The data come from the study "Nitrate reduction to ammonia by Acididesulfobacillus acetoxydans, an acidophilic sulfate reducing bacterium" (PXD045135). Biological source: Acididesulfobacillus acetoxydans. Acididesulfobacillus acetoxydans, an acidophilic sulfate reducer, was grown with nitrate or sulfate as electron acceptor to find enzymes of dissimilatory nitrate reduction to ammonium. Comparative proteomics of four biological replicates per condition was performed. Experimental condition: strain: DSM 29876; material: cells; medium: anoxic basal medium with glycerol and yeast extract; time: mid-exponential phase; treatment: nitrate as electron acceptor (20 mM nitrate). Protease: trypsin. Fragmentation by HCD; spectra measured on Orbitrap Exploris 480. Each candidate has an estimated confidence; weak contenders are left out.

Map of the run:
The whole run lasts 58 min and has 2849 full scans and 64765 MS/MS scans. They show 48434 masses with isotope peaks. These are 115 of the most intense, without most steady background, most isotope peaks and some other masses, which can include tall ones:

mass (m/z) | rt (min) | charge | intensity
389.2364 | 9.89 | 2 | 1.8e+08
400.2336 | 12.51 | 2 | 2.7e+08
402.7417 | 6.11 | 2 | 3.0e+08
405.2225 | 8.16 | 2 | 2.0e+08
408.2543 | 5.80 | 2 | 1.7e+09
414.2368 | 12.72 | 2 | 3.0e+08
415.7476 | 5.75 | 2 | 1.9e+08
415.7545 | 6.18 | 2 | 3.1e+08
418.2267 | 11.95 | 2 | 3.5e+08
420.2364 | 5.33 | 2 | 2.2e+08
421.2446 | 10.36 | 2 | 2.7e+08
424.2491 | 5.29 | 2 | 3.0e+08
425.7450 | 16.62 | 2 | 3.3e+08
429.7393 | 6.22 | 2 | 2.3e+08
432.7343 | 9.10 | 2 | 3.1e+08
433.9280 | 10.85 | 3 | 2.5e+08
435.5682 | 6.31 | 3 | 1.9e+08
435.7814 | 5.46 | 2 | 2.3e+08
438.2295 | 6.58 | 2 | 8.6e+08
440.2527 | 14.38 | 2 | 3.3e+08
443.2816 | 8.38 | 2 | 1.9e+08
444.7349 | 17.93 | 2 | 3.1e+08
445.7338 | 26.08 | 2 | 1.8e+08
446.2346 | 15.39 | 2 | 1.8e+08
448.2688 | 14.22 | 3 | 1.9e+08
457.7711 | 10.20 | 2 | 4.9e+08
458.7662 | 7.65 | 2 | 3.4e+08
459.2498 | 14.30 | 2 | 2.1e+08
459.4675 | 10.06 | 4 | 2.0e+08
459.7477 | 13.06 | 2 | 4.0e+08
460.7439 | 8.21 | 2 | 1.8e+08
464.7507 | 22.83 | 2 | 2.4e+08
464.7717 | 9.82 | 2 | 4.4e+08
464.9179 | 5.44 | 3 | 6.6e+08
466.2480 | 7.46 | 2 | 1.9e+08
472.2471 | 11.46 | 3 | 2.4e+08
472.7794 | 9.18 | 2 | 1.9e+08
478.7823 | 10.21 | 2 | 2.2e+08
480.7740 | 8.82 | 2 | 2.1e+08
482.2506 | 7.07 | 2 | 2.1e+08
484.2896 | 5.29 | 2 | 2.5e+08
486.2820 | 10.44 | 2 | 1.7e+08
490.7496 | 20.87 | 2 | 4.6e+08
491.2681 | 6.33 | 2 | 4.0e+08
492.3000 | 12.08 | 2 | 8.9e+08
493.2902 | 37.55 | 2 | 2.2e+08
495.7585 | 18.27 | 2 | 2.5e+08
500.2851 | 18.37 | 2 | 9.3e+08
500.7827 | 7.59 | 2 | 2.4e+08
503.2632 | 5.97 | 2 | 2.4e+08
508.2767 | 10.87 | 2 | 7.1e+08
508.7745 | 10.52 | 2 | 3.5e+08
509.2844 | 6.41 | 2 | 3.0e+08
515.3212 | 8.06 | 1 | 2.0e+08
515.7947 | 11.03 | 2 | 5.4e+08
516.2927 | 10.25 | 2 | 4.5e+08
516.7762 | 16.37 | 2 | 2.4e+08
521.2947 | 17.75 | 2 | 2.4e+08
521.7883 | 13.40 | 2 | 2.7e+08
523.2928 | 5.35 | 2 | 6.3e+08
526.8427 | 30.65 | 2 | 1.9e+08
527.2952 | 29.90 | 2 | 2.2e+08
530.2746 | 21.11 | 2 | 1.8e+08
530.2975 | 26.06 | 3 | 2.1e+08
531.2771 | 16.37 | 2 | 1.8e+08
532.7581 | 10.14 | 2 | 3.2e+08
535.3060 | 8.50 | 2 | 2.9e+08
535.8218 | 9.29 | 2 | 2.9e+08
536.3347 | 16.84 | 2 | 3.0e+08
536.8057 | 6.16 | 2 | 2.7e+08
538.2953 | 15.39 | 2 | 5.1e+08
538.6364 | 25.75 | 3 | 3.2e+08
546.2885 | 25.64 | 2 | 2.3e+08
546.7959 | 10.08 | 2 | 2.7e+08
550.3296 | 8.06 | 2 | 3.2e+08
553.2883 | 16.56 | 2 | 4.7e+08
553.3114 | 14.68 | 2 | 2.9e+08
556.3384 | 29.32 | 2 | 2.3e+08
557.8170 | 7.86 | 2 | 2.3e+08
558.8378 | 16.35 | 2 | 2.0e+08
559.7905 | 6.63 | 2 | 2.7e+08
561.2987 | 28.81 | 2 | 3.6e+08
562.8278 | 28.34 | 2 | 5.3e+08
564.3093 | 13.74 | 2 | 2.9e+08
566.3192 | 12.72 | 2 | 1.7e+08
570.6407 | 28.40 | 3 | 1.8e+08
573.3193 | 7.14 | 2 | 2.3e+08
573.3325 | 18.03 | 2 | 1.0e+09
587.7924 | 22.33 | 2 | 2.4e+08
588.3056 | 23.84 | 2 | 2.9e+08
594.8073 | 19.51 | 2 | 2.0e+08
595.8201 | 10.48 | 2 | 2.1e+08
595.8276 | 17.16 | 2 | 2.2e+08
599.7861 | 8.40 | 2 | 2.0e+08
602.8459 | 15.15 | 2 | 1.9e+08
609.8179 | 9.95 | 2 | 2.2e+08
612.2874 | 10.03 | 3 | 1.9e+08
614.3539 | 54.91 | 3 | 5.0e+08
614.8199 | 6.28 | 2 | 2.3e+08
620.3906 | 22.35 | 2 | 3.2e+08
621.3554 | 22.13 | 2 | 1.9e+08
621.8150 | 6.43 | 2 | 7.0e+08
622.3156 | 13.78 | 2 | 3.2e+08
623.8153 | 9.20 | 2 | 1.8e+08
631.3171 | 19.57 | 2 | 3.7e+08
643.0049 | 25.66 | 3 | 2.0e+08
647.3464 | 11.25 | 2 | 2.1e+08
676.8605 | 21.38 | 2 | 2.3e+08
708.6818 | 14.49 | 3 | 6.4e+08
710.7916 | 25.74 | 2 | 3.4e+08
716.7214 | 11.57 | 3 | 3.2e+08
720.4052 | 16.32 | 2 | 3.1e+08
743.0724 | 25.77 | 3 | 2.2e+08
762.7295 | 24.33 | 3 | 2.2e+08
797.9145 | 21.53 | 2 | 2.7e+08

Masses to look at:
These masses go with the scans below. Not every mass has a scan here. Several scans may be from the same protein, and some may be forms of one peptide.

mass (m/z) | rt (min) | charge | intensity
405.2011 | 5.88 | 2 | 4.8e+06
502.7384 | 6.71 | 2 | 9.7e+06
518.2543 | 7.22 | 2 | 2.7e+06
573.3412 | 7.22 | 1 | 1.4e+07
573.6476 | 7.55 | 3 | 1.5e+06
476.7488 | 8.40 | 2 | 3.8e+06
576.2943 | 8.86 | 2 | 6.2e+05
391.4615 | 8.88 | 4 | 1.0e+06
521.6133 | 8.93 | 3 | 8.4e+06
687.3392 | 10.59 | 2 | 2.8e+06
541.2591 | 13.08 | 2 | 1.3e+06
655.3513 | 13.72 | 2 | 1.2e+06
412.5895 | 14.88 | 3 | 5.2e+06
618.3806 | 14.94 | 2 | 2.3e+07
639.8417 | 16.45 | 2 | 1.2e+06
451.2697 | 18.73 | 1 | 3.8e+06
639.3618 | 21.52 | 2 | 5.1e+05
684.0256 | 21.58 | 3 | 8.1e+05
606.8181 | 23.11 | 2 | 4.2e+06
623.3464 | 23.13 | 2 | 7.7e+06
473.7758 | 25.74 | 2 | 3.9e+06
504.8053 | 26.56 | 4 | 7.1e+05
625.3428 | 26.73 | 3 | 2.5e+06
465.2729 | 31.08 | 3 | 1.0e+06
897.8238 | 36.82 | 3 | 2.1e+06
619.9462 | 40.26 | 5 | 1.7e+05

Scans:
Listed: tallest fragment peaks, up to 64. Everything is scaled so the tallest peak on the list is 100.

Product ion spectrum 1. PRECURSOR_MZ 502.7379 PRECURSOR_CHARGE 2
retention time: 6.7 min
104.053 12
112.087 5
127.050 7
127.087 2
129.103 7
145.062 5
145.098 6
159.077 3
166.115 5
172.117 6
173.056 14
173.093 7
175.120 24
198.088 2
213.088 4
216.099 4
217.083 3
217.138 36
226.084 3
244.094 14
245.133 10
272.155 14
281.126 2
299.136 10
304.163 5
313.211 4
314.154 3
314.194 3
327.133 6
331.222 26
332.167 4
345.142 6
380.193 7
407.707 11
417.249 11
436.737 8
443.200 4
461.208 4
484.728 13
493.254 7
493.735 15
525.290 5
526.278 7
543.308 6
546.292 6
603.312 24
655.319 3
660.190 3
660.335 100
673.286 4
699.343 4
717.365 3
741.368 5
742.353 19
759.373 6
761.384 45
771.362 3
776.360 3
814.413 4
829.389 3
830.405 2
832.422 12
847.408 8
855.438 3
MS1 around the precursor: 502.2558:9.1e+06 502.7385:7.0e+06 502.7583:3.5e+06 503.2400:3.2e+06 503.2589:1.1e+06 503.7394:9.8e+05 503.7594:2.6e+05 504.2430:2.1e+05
Peak assignments:
175.120 → y1 +R
304.163 → y2 +E
417.249 → y3 +I
546.292 → y4 +E
603.312 → y5 +G
660.335 → y6 +G
761.384 → y7 +T
832.422 → y8 +A
173.056 → b2 +GD
244.094 → b3 +A
345.142 → b4 +T
814.413 → y8-H2O
407.707 → y8-H2O(2+)
226.084 → b3-H2O
327.133 → b4-H2O
145.062 → a2
216.099 → a3
493.735 → parent-H2O(2+)
145.098 → int AT-CO
159.077 → int TG
173.093 → int AT
112.087 → R-NH3 immonium
Match: GDATGGEIER (confidence 99%)
Looks chimeric with: MLSEPDRR, charge 2, m/z 502.26; its peaks: b2 245.133, y2 331.222, b3 332.167, b4 461.208, b6 673.286, y6 759.373, b7 829.389

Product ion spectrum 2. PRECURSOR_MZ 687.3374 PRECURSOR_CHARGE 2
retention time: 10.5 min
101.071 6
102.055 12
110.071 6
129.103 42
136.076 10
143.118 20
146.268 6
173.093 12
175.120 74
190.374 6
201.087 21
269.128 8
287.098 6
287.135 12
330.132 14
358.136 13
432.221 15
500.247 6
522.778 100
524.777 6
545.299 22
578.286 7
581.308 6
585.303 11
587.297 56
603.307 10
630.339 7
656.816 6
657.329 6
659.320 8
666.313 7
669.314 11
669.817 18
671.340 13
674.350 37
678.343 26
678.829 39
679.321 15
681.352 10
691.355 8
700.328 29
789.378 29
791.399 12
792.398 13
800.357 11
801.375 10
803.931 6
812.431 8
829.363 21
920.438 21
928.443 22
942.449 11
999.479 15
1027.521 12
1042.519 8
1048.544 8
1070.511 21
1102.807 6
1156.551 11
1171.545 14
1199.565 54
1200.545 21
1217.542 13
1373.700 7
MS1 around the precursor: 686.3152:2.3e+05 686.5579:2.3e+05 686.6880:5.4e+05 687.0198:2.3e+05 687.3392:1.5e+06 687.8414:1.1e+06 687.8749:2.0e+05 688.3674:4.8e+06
Peak assignments:
175.120 → y1 +R
432.221 → y4 +GAE
545.299 → y5 +L
674.350 → y6 +E
789.378 → y7 +D
522.778 → y9(2+) +VR
587.297 → y10(2+) +E
201.087 → b2 +AE
330.132 → b3 +E
585.303 → b5 +VR
700.328 → b6 +D
829.363 → b7 +E
942.449 → b8 +L
999.479 → b9 +G
500.247 → b9(2+)
1070.511 → b10 +A
1199.565 → b11 +E
287.135 → y2-NH3
657.329 → y6-NH3
928.443 → y8-NH3
1027.521 → y9-NH3
1156.551 → y10-NH3
578.286 → y10-H2O(2+)
173.093 → a2
801.375 → a7
1042.519 → a10
678.343 → parent-H2O(2+)
678.829 → parent-NH3(2+)
102.055 → E immonium
Match: AEEVRDELGAER (confidence 99%)

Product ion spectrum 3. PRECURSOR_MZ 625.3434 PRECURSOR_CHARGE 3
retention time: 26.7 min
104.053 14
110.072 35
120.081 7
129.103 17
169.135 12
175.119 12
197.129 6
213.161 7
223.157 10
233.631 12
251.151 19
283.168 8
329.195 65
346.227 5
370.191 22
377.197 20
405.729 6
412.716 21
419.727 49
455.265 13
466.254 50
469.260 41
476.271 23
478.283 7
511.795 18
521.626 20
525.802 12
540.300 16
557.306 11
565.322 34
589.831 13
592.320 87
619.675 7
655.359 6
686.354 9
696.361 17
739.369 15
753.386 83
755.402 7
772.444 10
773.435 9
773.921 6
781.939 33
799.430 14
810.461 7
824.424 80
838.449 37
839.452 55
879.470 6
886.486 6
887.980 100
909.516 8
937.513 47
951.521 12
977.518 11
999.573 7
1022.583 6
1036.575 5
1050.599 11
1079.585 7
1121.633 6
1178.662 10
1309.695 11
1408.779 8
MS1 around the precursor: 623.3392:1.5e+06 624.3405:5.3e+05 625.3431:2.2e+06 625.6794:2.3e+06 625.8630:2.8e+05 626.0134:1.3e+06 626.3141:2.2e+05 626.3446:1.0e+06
Peak assignments:
175.119 → y1 +R
329.195 → y3 +PG
466.254 → y4 +H
233.631 → y4(2+)
565.322 → y5 +V
283.168 → y5(2+)
696.361 → y6 +M
753.386 → y7 +G
377.197 → y7(2+)
824.424 → y8 +A
412.716 → y8(2+)
1036.575 → y10 +VL
781.939 → y14(2+)
521.626 → y14(3+)
839.452 → y15(2+) +D
887.980 → y16(2+) +P
592.320 → y16(3+)
197.129 → b2 +VP
838.449 → b7
419.727 → b7(2+)
937.513 → b8 +V
469.260 → b8(2+)
1050.599 → b9 +L
525.802 → b9(2+)
1121.633 → b10 +A
1178.662 → b11 +G
589.831 → b11(2+)
1309.695 → b12 +M
655.359 → b12(2+)
1408.779 → b13 +V
879.470 → y16-NH3(2+)
169.135 → a2
909.516 → a8
619.675 → parent-NH3(3+)
213.161 → int VL
104.053 → M immonium
110.072 → H immonium
Match: VPDERLQVLAGMVHPGR (confidence 99%)

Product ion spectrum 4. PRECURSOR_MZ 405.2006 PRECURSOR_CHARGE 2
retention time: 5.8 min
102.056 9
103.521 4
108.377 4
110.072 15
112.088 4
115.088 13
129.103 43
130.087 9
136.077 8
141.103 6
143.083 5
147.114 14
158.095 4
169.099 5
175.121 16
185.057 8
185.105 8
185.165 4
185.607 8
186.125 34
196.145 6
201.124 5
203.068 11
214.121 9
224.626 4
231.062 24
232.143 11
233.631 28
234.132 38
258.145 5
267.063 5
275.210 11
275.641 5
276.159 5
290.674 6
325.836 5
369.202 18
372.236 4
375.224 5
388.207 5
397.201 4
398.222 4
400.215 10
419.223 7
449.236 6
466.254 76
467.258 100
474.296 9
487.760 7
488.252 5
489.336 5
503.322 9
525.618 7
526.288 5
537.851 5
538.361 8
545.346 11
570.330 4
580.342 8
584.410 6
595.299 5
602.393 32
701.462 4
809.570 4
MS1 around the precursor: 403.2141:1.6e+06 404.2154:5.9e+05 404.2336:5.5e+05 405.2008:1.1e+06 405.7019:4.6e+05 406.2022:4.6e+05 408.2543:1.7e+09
Peak assignments:
175.121 → y1 +R
232.143 → y2 +G
369.202 → y3 +H
466.254 → y4 +P
233.631 → y4(2+)
231.062 → b2 +DD
158.095 → y1-NH3
203.068 → a2
110.072 → H immonium
112.088 → R-NH3 immonium
Match: DDLPHGR (confidence 99%)

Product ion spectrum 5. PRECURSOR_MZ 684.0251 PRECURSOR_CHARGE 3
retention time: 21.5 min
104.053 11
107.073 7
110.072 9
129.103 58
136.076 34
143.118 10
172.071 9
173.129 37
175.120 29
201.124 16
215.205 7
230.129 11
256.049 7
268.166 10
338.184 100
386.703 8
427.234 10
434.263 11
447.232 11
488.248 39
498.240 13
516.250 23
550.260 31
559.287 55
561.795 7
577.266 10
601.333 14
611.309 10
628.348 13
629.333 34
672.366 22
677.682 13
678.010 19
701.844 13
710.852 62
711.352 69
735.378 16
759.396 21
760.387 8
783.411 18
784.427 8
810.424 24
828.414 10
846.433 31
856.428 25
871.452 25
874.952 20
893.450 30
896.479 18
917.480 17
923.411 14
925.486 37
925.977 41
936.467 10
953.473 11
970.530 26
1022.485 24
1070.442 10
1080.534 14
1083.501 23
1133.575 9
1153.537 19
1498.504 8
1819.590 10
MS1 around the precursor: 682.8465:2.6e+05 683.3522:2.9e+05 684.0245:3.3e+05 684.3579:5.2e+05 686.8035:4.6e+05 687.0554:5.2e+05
Peak assignments:
175.120 → y1 +R
488.248 → y4 +SPE
559.287 → y5 +A
672.366 → y6 +L
759.396 → y7 +S
846.433 → y8 +S
917.480 → y9 +A
1080.534 → y10 +Y
810.424 → y15(2+)
874.952 → y16(2+) +E
925.486 → y17(2+) +T
201.124 → b2 +SL
386.703 → b7(2+)
871.452 → b8 +V
970.530 → b9 +V
1133.575 → b10 +Y
828.414 → y8-H2O
427.234 → b8-H2O(2+)
173.129 → a2
678.010 → parent-H2O(3+)
136.076 → Y immonium
Match: SLTEANRVVYASSLASPER (confidence 99%)

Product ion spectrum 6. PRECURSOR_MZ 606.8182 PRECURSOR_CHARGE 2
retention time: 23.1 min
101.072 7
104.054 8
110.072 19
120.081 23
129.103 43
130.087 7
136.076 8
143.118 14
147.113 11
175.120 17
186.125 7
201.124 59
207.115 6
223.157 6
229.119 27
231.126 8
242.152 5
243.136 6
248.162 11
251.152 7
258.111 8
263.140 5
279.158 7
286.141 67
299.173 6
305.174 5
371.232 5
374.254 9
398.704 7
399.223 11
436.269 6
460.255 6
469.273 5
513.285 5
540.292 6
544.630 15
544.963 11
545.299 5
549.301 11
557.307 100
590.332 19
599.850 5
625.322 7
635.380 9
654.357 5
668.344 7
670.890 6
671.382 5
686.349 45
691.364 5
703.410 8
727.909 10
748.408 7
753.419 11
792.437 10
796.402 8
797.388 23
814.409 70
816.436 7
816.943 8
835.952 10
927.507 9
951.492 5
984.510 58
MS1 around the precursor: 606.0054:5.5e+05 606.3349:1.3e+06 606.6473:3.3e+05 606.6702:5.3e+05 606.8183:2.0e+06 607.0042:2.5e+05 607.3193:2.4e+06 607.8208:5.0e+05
Peak assignments:
175.120 → y1 +R
460.255 → y4 +GLD
557.307 → y5 +P
279.158 → y5(2+)
686.349 → y6 +E
814.409 → y7 +Q
984.510 → y9 +GL
549.301 → y10(2+) +L
229.119 → b2 +DL
286.141 → b3 +G
399.223 → b4 +L
668.344 → y6-H2O
796.402 → y7-H2O
797.388 → y7-NH3
398.704 → y7-H2O(2+)
540.292 → y10-H2O(2+)
201.124 → a2
371.232 → a4
242.152 → int LQ
258.111 → int QE
299.173 → int GLQ
101.072 → Q immonium
Match: DLGLQEPGLDR (confidence 99%)
Looks chimeric with: GKHIEVTDALKDYVTK, charge 3, m/z 606.34; its peaks: y1 147.113, b2 186.125, y2 248.162, b4 436.269, y5 625.322, y6 753.419, b9 951.492

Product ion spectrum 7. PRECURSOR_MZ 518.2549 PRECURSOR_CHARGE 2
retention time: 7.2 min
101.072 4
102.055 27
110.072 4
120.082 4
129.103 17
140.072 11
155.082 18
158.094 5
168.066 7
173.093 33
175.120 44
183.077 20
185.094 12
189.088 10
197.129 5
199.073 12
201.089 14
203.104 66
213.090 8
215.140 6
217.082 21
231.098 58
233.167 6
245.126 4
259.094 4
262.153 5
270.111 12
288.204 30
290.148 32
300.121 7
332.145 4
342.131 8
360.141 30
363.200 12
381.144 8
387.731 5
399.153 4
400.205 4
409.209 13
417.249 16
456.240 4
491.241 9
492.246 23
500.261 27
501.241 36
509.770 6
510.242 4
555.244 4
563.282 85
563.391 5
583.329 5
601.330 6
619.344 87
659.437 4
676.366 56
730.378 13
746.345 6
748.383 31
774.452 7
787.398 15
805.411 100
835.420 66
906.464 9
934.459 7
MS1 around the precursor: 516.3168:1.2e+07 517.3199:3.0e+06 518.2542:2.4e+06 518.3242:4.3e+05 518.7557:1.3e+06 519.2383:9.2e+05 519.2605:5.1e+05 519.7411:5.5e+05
Peak assignments:
175.120 → y1 +R
262.153 → y2 +S
363.200 → y3 +T
492.246 → y4 +E
563.282 → y5 +A
676.366 → y6 +I
805.411 → y7 +E
934.459 → y8 +E
231.098 → b2 +TE
360.141 → b3 +E
158.094 → y1-NH3
245.126 → y2-NH3
787.398 → y7-H2O
213.090 → b2-H2O
342.131 → b3-H2O
203.104 → a2
332.145 → a3
173.093 → int AE-CO
183.077 → int AE-H2O
189.088 → int TS
201.089 → int AE
259.094 → int EE
102.055 → E immonium
Match: TEEIAETSR (confidence 99%)

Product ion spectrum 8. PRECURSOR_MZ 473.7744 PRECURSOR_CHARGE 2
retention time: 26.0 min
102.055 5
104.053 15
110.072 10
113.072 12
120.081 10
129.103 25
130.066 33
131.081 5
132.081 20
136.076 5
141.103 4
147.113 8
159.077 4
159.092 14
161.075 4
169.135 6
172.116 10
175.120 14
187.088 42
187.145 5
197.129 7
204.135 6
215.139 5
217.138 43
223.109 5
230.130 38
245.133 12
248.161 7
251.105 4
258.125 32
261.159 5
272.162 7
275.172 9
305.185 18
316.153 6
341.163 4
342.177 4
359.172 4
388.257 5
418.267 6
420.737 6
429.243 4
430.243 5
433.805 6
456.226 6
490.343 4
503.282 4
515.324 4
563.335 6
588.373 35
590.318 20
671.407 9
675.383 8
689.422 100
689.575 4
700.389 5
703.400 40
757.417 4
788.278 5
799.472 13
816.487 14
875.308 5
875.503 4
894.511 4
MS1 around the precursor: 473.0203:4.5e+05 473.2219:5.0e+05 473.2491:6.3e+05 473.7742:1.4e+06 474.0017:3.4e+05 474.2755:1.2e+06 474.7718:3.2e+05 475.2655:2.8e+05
Peak assignments:
147.113 → y1 +K
248.161 → y2 +T
305.185 → y3 +G
418.267 → y4 +L
588.373 → y6 +IG
689.422 → y7 +T
875.503 → y8 +W
258.125 → b2 +AW
359.172 → b3 +T
129.103 → y1-H2O
671.407 → y7-H2O
341.163 → b3-H2O
230.130 → a2
272.162 → int TIG
159.092 → W immonium
Match: AWTIGLGTK (confidence 99%)

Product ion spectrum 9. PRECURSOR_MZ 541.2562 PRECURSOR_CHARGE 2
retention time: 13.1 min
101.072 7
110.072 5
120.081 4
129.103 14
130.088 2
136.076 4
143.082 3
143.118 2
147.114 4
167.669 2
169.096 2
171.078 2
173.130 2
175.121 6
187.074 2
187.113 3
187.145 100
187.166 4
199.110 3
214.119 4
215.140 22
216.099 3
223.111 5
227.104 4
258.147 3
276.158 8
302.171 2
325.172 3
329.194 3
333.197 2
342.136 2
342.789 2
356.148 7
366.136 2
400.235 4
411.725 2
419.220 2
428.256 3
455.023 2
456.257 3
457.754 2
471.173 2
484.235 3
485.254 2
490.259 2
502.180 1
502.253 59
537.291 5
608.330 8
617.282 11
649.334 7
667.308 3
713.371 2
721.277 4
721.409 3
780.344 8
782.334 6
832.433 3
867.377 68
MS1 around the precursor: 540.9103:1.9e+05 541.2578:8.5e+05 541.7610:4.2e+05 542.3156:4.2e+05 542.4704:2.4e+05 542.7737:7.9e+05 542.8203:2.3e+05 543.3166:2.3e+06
Peak assignments:
147.114 → y1 +K
276.158 → y2 +E
502.253 → y4 +PE
617.282 → y5 +D
780.344 → y6 +Y
867.377 → y7 +S
215.140 → b2 +TL
302.171 → b3 +S
129.103 → y1-H2O
130.088 → y1-NH3
258.147 → y2-H2O
187.145 → a2
199.110 → int PE-CO
227.104 → int PE
356.148 → int PEE
471.173 → int DPEE
136.076 → Y immonium
Match: TLSYDPEEK (confidence 99%)

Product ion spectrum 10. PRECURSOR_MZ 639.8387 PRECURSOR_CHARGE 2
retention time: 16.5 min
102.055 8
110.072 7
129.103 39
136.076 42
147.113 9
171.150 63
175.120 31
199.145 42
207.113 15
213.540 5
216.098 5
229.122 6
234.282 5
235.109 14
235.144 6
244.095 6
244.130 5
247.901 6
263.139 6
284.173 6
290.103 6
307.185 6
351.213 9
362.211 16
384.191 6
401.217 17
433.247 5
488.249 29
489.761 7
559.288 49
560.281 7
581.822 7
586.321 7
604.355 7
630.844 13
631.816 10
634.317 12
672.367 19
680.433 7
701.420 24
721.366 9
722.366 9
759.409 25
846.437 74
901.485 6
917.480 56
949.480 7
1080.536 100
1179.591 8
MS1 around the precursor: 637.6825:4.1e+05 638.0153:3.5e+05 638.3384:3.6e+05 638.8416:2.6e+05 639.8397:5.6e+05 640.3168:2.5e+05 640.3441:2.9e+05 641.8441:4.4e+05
Relative to scan 5, the neutral mass is about 771.39 Da lighter. Shared peaks include that scan's y1, y4, y5, y6, y7, y8, y9 and y10. Shifted by that mass: that scan's b9 to 199.145 (b2 here).
Peak assignments:
175.120 → y1 +R
401.217 → y3 +PE
488.249 → y4 +S
559.288 → y5 +A
672.367 → y6 +L
759.409 → y7 +S
846.437 → y8 +S
917.480 → y9 +A
1080.536 → y10 +Y
1179.591 → y11 +V
199.145 → b2 +VV
362.211 → b3 +Y
433.247 → b4 +A
384.191 → y3-NH3
171.150 → a2
630.844 → parent-H2O(2+)
207.113 → int YA-CO
235.109 → int YA
235.144 → int VY-CO
263.139 → int VY
102.055 → E immonium
136.076 → Y immonium
Match: VVYASSLASPER (confidence 99%)

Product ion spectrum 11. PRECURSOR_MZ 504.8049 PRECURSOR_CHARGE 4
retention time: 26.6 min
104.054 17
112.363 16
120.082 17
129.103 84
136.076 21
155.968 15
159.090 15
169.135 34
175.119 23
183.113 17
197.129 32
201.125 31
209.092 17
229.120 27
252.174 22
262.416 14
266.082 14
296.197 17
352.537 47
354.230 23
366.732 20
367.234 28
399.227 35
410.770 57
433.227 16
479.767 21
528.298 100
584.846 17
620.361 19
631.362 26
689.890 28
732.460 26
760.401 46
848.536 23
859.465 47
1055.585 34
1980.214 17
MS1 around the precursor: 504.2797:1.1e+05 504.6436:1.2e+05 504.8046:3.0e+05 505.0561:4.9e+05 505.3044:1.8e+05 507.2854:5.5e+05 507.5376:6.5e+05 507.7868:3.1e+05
Peak assignments: no assignments
Match: unassigned

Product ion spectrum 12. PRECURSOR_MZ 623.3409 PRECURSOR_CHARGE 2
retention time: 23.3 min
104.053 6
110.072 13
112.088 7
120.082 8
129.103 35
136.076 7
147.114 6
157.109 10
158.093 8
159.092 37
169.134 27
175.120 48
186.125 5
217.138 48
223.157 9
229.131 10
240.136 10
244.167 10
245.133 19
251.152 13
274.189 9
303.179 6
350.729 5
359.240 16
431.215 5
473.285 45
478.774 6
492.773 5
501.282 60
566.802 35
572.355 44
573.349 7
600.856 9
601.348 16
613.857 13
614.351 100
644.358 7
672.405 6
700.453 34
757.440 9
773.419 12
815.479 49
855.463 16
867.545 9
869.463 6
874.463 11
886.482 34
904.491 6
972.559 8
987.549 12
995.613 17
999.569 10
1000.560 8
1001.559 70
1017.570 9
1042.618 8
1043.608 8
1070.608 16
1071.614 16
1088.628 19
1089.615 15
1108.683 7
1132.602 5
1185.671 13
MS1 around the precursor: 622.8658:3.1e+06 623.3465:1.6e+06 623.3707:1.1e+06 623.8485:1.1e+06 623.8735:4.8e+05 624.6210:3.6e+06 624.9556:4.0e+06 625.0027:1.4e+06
Peak assignments:
175.120 → y1 +R
303.179 → y2 +Q
473.285 → y4 +GI
572.355 → y5 +V
700.453 → y6 +K
350.729 → y6(2+)
815.479 → y7 +D
1001.559 → y8 +W
501.282 → y8(2+)
1132.602 → y9 +M
566.802 → y9(2+)
245.133 → b2 +LM
431.215 → b3 +W
157.109 → y1-H2O
158.093 → y1-NH3
492.773 → y8-NH3(2+)
217.138 → a2
104.053 → M immonium
112.088 → R-NH3 immonium
159.092 → W immonium
Match: LMWDKVGIQR (confidence 90%)
Looks chimeric with: RALMTALEIAR, charge 2, m/z 622.87; its peaks: y3 359.240, b6 644.358, y6 672.405, b7 757.440, b8 886.482, b9 999.569, b10 1070.608

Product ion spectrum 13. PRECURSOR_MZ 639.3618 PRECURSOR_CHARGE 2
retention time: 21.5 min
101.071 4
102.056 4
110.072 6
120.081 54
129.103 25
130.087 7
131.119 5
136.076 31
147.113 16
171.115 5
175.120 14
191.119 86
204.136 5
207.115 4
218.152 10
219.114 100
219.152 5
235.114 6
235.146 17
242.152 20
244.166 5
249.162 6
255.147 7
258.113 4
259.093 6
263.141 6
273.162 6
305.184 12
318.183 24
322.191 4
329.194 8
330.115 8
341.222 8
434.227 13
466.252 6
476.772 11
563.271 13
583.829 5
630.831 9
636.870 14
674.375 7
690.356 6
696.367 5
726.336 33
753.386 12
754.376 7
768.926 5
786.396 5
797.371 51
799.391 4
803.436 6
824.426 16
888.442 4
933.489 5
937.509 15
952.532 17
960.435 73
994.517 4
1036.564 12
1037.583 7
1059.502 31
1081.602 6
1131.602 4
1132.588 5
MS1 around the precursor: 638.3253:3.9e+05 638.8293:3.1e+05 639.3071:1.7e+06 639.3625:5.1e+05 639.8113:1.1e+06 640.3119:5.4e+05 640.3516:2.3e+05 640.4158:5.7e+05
Compared with scan 3, the neutral mass is about 596.30 Da lighter. Shared peaks include scan 3's y1, y3, y4, y6, y7, y8 and y10. Shifted by that mass: scan 3's b7 to 242.152 (b2 here), b8 to 341.222 (b3 here).
Peak assignments:
175.120 → y1 +R
329.194 → y3 +PG
466.252 → y4 +H
696.367 → y6 +MV
753.386 → y7 +G
824.426 → y8 +A
937.509 → y9 +L
1036.564 → y10 +V
242.152 → b2 +LQ
341.222 → b3 +V
101.071 → Q immonium
110.072 → H immonium
Match: LQVLAGMVHPGR (confidence 90%)
Looks chimeric with: AFVYAYEESAK, charge 2, m/z 639.31; its peaks: y1 147.113, y2 218.152, b2 219.114, y3 305.184, b3 318.183, y4 434.227, y5 563.271, y6 726.336, y7 797.371, y8 960.435, y9 1059.502

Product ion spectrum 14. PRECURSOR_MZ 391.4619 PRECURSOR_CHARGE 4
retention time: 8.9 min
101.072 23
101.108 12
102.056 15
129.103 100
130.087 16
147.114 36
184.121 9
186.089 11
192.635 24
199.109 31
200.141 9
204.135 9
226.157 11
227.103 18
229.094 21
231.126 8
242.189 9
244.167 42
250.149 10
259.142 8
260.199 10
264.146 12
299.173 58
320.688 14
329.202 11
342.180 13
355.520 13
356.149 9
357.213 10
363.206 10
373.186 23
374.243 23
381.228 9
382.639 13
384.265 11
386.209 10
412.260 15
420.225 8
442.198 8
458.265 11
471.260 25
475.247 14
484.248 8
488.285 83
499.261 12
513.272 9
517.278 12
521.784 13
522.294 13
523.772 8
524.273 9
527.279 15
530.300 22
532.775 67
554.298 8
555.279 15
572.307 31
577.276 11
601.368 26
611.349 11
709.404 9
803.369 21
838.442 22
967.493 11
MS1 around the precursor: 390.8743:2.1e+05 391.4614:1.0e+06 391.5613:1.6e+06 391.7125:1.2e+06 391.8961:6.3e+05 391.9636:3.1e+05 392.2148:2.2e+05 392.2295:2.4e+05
Peak assignments:
147.114 → y1 +K
244.167 → y2 +P
381.228 → y3 +H
709.404 → y6 +AEK
838.442 → y7 +E
967.493 → y8 +E
484.248 → y8(2+)
532.775 → y9(2+) +P
355.520 → y9(3+)
299.173 → b3 +LGQ
412.260 → b4 +I
129.103 → y1-H2O
130.087 → y1-NH3
226.157 → y2-H2O
475.247 → y8-H2O(2+)
523.772 → y9-H2O(2+)
384.265 → a4
356.149 → int PEE
101.072 → Q immonium
101.108 → K immonium
102.056 → E immonium
524.273 → y9-H2O(2+) 13C
Match: LGQISPEEAEKHPK (confidence 99%)
Looks chimeric with: LKESNLNNIK, charge 3, m/z 391.56; its peaks: b2 242.189, y2 260.199, y3 374.243, b4 458.265, y4 488.285, b5 572.307, y5 601.368

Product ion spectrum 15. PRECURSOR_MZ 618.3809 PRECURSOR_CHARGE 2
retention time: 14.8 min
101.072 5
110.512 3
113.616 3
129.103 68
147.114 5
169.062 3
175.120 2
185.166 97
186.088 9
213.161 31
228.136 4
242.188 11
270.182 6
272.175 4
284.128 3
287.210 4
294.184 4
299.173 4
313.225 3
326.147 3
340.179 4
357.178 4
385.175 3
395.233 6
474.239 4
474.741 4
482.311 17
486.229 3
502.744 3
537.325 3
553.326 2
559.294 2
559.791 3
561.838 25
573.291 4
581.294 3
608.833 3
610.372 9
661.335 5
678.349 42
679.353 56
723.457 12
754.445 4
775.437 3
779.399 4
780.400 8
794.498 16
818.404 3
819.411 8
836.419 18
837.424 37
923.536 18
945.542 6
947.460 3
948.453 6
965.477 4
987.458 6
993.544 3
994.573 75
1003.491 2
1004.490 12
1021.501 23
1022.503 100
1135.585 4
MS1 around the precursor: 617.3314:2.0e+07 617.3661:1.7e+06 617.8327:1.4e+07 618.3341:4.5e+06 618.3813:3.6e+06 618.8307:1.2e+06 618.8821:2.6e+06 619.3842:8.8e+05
Peak assignments:
175.120 → y1 +R
272.175 → y2 +P
482.311 → y4 +PL
610.372 → y5 +Q
723.457 → y6 +L
794.498 → y7 +A
923.536 → y8 +E
994.573 → y9 +A
561.838 → y10(2+) +K
242.188 → b2 +IK
313.225 → b3 +A
754.445 → b7
553.326 → y10-NH3(2+)
101.072 → Q immonium
Match: IKAEALQPLPR (confidence 99%)
Looks chimeric with: VIGQGTPGETFK, charge 2, m/z 617.33; its peaks: y1 147.114, b2 213.161, b3 270.182, y2 294.184, y3 395.233, y5 581.294, y6 678.349, y7 779.399, y8 836.419, y10 1021.501

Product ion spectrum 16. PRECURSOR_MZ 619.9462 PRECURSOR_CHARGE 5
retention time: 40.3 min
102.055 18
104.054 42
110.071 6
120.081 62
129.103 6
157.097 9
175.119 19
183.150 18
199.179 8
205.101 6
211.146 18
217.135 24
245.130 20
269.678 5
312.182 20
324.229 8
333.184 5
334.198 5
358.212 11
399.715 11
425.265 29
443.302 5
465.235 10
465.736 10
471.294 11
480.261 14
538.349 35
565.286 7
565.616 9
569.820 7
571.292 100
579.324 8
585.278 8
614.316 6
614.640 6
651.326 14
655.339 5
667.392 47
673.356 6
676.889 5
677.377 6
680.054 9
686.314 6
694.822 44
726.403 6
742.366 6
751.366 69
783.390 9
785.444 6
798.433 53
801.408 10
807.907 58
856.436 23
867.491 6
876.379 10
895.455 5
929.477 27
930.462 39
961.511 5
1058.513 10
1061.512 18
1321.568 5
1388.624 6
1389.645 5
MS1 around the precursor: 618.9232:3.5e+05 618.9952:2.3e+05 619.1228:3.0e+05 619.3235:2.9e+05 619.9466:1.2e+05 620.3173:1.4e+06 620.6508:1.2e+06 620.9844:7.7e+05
Peak assignments: no assignments
Match: unidentified

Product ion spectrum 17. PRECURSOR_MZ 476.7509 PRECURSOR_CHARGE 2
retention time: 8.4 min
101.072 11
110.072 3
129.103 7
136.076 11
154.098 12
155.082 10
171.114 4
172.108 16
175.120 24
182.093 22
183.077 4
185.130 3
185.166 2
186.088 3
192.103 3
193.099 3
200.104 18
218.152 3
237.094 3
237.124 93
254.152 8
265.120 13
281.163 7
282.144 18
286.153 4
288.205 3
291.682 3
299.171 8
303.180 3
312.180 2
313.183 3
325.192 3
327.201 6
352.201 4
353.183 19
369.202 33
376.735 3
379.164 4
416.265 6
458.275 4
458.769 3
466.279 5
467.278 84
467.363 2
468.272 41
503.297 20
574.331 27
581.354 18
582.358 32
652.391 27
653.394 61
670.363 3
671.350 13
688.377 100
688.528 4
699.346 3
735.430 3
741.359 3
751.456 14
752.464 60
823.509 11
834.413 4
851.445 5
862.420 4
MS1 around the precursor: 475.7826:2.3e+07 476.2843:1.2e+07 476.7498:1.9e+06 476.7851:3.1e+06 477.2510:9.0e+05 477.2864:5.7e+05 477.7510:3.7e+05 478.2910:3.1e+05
Peak assignments:
175.120 → y1 +R
303.180 → y2 +Q
416.265 → y3 +I
503.297 → y4 +S
574.331 → y5 +A
688.377 → y6 +N
851.445 → y7 +Y
265.120 → b2 +TY
379.164 → b3 +N
286.153 → y2-NH3
670.363 → y6-H2O
671.350 → y6-NH3
834.413 → y7-NH3
237.124 → a2
101.072 → Q immonium
136.076 → Y immonium
Match: TYNASIQR (confidence 99%)
Looks chimeric with: QAVALVGHR, charge 2, m/z 475.78; its peaks: b2 200.104, b3 299.171, y2 312.180, y3 369.202, y4 468.272, y5 581.354, y6 652.391

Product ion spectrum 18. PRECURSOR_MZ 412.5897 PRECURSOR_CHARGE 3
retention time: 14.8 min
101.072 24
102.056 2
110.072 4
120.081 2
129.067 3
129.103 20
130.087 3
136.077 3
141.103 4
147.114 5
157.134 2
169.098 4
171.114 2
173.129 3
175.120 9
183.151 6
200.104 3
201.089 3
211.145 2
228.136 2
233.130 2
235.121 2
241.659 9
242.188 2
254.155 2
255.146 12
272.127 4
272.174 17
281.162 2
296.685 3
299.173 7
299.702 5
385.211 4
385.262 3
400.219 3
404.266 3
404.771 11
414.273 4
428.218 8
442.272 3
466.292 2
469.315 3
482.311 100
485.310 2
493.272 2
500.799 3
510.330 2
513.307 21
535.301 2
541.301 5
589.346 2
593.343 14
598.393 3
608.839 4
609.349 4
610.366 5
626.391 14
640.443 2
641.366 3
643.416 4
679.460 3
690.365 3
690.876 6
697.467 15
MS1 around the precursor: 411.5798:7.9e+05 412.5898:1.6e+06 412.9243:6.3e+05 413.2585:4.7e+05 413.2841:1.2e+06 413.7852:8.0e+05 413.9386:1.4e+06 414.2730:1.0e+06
Same neutral mass as scan 15, in a different charge state and at about the same time. The peaks in common include that scan's b2, y1, y2, y4 and y5.
Peak assignments:
175.120 → y1 +R
272.174 → y2 +P
385.262 → y3 +L
482.311 → y4 +P
241.659 → y4(2+)
610.366 → y5 +Q
242.188 → b2 +IK
442.272 → b4 +AE
513.307 → b5 +A
626.391 → b6 +L
255.146 → y2-NH3
593.343 → y5-NH3
485.310 → a5
598.393 → a6
183.151 → int PL-CO
201.089 → int AE
211.145 → int PL
272.127 → int AEA
385.211 → int AEAL
400.219 → int KAEA
101.072 → Q immonium
102.056 → E immonium
Match: IKAEALQPLPR (confidence 99%)
Looks chimeric with: KGLLGPLK, charge 2, m/z 413.28; its peaks: y1 147.114, y4 414.273, b5 469.315, y6 640.443, y7 697.467

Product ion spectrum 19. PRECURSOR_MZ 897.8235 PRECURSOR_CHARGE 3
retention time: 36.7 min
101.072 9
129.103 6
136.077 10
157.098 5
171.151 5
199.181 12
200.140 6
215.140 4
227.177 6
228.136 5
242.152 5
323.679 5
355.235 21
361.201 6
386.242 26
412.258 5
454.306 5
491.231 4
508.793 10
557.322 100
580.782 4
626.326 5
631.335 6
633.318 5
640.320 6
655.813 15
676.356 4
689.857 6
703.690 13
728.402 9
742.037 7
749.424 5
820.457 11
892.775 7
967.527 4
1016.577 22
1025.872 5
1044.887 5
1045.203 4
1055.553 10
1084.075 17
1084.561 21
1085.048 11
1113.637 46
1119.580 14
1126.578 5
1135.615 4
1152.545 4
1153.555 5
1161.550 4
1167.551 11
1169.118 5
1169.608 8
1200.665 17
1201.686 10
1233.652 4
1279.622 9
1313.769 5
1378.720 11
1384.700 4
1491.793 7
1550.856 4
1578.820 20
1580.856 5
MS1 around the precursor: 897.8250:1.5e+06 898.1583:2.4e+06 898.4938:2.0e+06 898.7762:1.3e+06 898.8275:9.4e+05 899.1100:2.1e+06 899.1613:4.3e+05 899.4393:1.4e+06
Peak assignments:
1084.075 → y22(2+)
1119.580 → y23(2+) +A
1169.118 → y24(2+) +V
355.235 → b4
454.306 → b5 +V
129.103 → y1-H2O
200.140 → y2-H2O
101.072 → Q immonium
Match: GLLAVADGMGGHLAGEVAARMALAQLAK (confidence 60%) or none of these (confidence 40%)

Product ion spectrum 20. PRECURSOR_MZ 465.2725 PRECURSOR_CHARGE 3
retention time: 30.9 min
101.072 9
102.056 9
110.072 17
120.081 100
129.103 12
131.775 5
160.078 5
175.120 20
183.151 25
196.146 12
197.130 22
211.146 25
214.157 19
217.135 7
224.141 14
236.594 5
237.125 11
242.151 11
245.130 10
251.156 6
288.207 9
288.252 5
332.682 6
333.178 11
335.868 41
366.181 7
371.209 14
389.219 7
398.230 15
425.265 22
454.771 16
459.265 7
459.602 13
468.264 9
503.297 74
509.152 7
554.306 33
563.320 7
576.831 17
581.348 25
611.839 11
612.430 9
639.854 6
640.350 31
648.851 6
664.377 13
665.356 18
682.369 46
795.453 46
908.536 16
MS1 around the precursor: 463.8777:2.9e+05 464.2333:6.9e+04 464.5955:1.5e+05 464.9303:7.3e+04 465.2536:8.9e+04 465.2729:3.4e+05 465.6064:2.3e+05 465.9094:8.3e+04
Peak assignments:
175.120 → y1 +R
288.207 → y2 +L
425.265 → y3 +H
554.306 → y4 +E
682.369 → y5 +Q
795.453 → y6 +L
398.230 → y6(2+)
908.536 → y7 +L
454.771 → y7(2+)
503.297 → y8(2+) +P
335.868 → y8(3+)
576.831 → y9(2+) +F
242.151 → b2 +QL
389.219 → b3 +F
332.682 → y5-H2O(2+)
333.178 → y5-NH3(2+)
224.141 → b2-H2O
371.209 → b3-H2O
468.264 → b4-H2O
581.348 → b5-H2O
101.072 → a1
214.157 → a2
459.265 → parent-H2O(3+)
459.602 → parent-NH3(3+)
183.151 → int PL-CO
211.146 → int PL
217.135 → int FP-CO
245.130 → int FP
102.056 → E immonium
110.072 → H immonium
120.081 → F immonium
Match: QLFPLLQEHLR (confidence 99%)

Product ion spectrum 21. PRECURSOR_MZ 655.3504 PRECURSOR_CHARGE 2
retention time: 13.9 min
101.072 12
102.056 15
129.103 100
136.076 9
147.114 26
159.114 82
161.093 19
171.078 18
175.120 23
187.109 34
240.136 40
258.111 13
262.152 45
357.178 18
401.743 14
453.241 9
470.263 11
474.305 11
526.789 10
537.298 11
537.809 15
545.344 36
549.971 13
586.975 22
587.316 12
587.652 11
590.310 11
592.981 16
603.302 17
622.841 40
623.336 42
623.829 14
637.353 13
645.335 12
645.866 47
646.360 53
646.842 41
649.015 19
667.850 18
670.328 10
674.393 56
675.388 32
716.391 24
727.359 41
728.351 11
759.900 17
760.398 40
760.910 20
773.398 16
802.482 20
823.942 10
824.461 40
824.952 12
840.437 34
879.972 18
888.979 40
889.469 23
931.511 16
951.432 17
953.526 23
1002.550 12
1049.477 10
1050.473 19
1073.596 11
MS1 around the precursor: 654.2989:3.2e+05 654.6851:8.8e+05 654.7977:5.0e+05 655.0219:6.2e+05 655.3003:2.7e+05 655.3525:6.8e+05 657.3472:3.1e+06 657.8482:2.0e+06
Peak assignments:
175.120 → y1 +R
262.152 → y2 +S
670.328 → y6
727.359 → y7 +G
840.437 → y8 +I
953.526 → y9 +L
526.789 → y10(2+) +V
258.111 → b2 +QE
357.178 → b3 +V
470.263 → b4 +L
453.241 → b4-NH3
623.336 → b6-NH3
760.398 → b7-NH3
101.072 → a1
646.842 → parent-NH3(2+)
102.056 → E immonium
Match: QEVLIGHVGDSR (confidence 99%)
Looks chimeric with: SVEKGKMEAAEKEAVLSR, charge 3, m/z 654.69; its peaks: b2 187.109, y4 474.305, y5 545.344, y7 802.482, y10 1073.596

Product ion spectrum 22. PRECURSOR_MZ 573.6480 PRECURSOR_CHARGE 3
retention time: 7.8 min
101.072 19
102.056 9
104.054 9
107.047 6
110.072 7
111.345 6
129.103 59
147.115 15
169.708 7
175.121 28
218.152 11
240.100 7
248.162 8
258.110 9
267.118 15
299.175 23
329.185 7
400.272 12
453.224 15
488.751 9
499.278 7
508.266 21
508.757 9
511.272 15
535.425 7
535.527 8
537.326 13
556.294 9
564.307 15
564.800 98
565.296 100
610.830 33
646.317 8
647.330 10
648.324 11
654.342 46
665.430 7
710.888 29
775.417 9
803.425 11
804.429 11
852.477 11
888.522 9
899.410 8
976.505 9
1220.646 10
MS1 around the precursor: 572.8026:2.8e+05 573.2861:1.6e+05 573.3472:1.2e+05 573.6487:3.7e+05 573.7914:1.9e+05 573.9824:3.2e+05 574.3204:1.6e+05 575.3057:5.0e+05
Relative to scan 14, the neutral mass is about 156.10 Da heavier. Shared peaks include scan 14's b3. Shifted by that mass, divided by the ion's charge: scan 14's y2 to 400.272 (y3 here), y3 to 537.326 (y4 here), y9(2+) to 610.830 (y10(2+) here).
Peak assignments:
175.121 → y1 +R
400.272 → y3 +PK
537.326 → y4 +H
665.430 → y5 +K
1220.646 → y10
610.830 → y10(2+)
654.342 → y11(2+) +S
710.888 → y12(2+) +I
803.425 → y14(2+) +GQ
299.175 → b3 +LGQ
329.185 → int QIS
101.072 → Q immonium
102.056 → E immonium
110.072 → H immonium
Match: LGQISPEEAEKHPKR (confidence 99%)

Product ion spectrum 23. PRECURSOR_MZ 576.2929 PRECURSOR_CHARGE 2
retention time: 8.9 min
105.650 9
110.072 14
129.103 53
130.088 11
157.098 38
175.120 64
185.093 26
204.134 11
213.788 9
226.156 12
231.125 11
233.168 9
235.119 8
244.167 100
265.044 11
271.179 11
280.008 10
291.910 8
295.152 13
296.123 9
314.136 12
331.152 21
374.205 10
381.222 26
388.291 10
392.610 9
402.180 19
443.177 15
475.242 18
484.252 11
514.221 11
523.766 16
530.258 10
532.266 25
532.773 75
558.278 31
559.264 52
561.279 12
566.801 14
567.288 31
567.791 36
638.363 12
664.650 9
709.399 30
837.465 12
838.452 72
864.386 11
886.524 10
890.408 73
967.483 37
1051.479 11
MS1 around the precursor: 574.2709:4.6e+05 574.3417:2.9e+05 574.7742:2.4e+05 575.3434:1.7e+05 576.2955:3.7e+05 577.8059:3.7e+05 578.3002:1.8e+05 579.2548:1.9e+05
Relative to scan 14, the neutral mass is about 411.25 Da lighter. The two peak together, so the shorter may have broken off the longer in the ion source. Shared peaks include scan 14's y2, y3, y6, y7, y8, y8(2+) and y9(2+).
Peak assignments:
244.167 → y2 +PK
381.222 → y3 +H
638.363 → y5 +EK
709.399 → y6 +A
838.452 → y7 +E
967.483 → y8 +E
484.252 → y8(2+)
532.773 → y9(2+) +P
185.093 → b2 +SP
314.136 → b3 +E
443.177 → b4 +E
514.221 → b5 +A
129.103 → y1-H2O
130.088 → y1-NH3
226.156 → y2-H2O
475.242 → y8-H2O(2+)
523.766 → y9-H2O(2+)
296.123 → b3-H2O
890.408 → b8-H2O
157.098 → a2
567.288 → parent-H2O(2+)
235.119 → int HP
110.072 → H immonium
567.791 → parent-H2O(2+) 13C
Match: SPEEAEKHPK (confidence 99%)

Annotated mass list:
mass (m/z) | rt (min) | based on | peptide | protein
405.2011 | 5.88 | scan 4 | DDLPHGR | L-aspartate oxidase (A0A8S0WVX0)
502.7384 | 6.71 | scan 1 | GDATGGEIER | L-aspartate oxidase (A0A8S0WVX0)
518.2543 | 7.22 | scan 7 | TEEIAETSR | Amino acid/polyamine transporter I (A0A8S0WEU2)
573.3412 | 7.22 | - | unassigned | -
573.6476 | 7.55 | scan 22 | LGQISPEEAEKHPKR | Phosphoprotein phosphatase (A0A8S0Y458)
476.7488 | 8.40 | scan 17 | TYNASIQR | Glycoside hydrolase superfamily (A0A8S0W691)
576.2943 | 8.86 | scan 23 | SPEEAEKHPK | Phosphoprotein phosphatase (A0A8S0Y458)
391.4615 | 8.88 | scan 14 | LGQISPEEAEKHPK | Phosphoprotein phosphatase (A0A8S0Y458)
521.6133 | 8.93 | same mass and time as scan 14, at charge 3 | LGQISPEEAEKHPK | Phosphoprotein phosphatase (A0A8S0Y458)
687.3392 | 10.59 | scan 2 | AEEVRDELGAER | Phosphoprotein phosphatase (A0A8S0Y458)
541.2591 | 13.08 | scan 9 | TLSYDPEEK | ychF
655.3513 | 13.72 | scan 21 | QEVLIGHVGDSR | Phosphoprotein phosphatase (A0A8S0Y458)
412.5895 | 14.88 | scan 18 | IKAEALQPLPR | L-aspartate oxidase (A0A8S0WVX0)
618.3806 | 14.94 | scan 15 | IKAEALQPLPR | L-aspartate oxidase (A0A8S0WVX0)
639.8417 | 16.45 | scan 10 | VVYASSLASPER | Phosphoprotein phosphatase (A0A8S0Y458)
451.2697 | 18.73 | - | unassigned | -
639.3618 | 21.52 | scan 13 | LQVLAGMVHPGR | ychF
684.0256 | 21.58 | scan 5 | SLTEANRVVYASSLASPER | Phosphoprotein phosphatase (A0A8S0Y458)
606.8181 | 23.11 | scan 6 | DLGLQEPGLDR | ychF
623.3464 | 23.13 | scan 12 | LMWDKVGIQR | L-aspartate oxidase (A0A8S0WVX0)
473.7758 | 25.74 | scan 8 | AWTIGLGTK | ychF
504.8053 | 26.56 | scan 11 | unassigned | -
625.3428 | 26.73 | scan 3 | VPDERLQVLAGMVHPGR | ychF
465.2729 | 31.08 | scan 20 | QLFPLLQEHLR | Glycoside hydrolase superfamily (A0A8S0W691)
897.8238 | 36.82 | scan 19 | GLLAVADGMGGHLAGEVAARMALAQLAK (uncertain) | Phosphoprotein phosphatase (A0A8S0Y458), if the peptide is right
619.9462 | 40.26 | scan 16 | unassigned | -

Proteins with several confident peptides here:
- Scans 1, 4, 12, 15 and 18: 4 peptides of L-aspartate oxidase (DEACI_0555, A0A8S0WVX0). These scans cover residues 138-147, 401-411, 439-445 and 458-467 of its 556 residues.
- Scans 2, 5, 10, 14, 21, 22 and 23: 7 peptides of Phosphoprotein phosphatase (DEACI_0836, A0A8S0Y458). These scans cover residues 74-92, 107-118, 143-157 and 198-209 of its 239 residues. Scan 19 may belong here too.
- Scans 3, 6, 8, 9 and 13: 5 peptides of Ribosome-binding ATPase YchF (ychF, A0A8S0WVQ8). These scans cover residues 46-62, 180-188, 261-271 and 295-303 of its 366 residues.
- Scans 17 and 20: 2 peptides of Glycoside hydrolase superfamily (DEACI_0245, A0A8S0W691). These scans cover residues 615-622 and 692-702 of its 702 residues.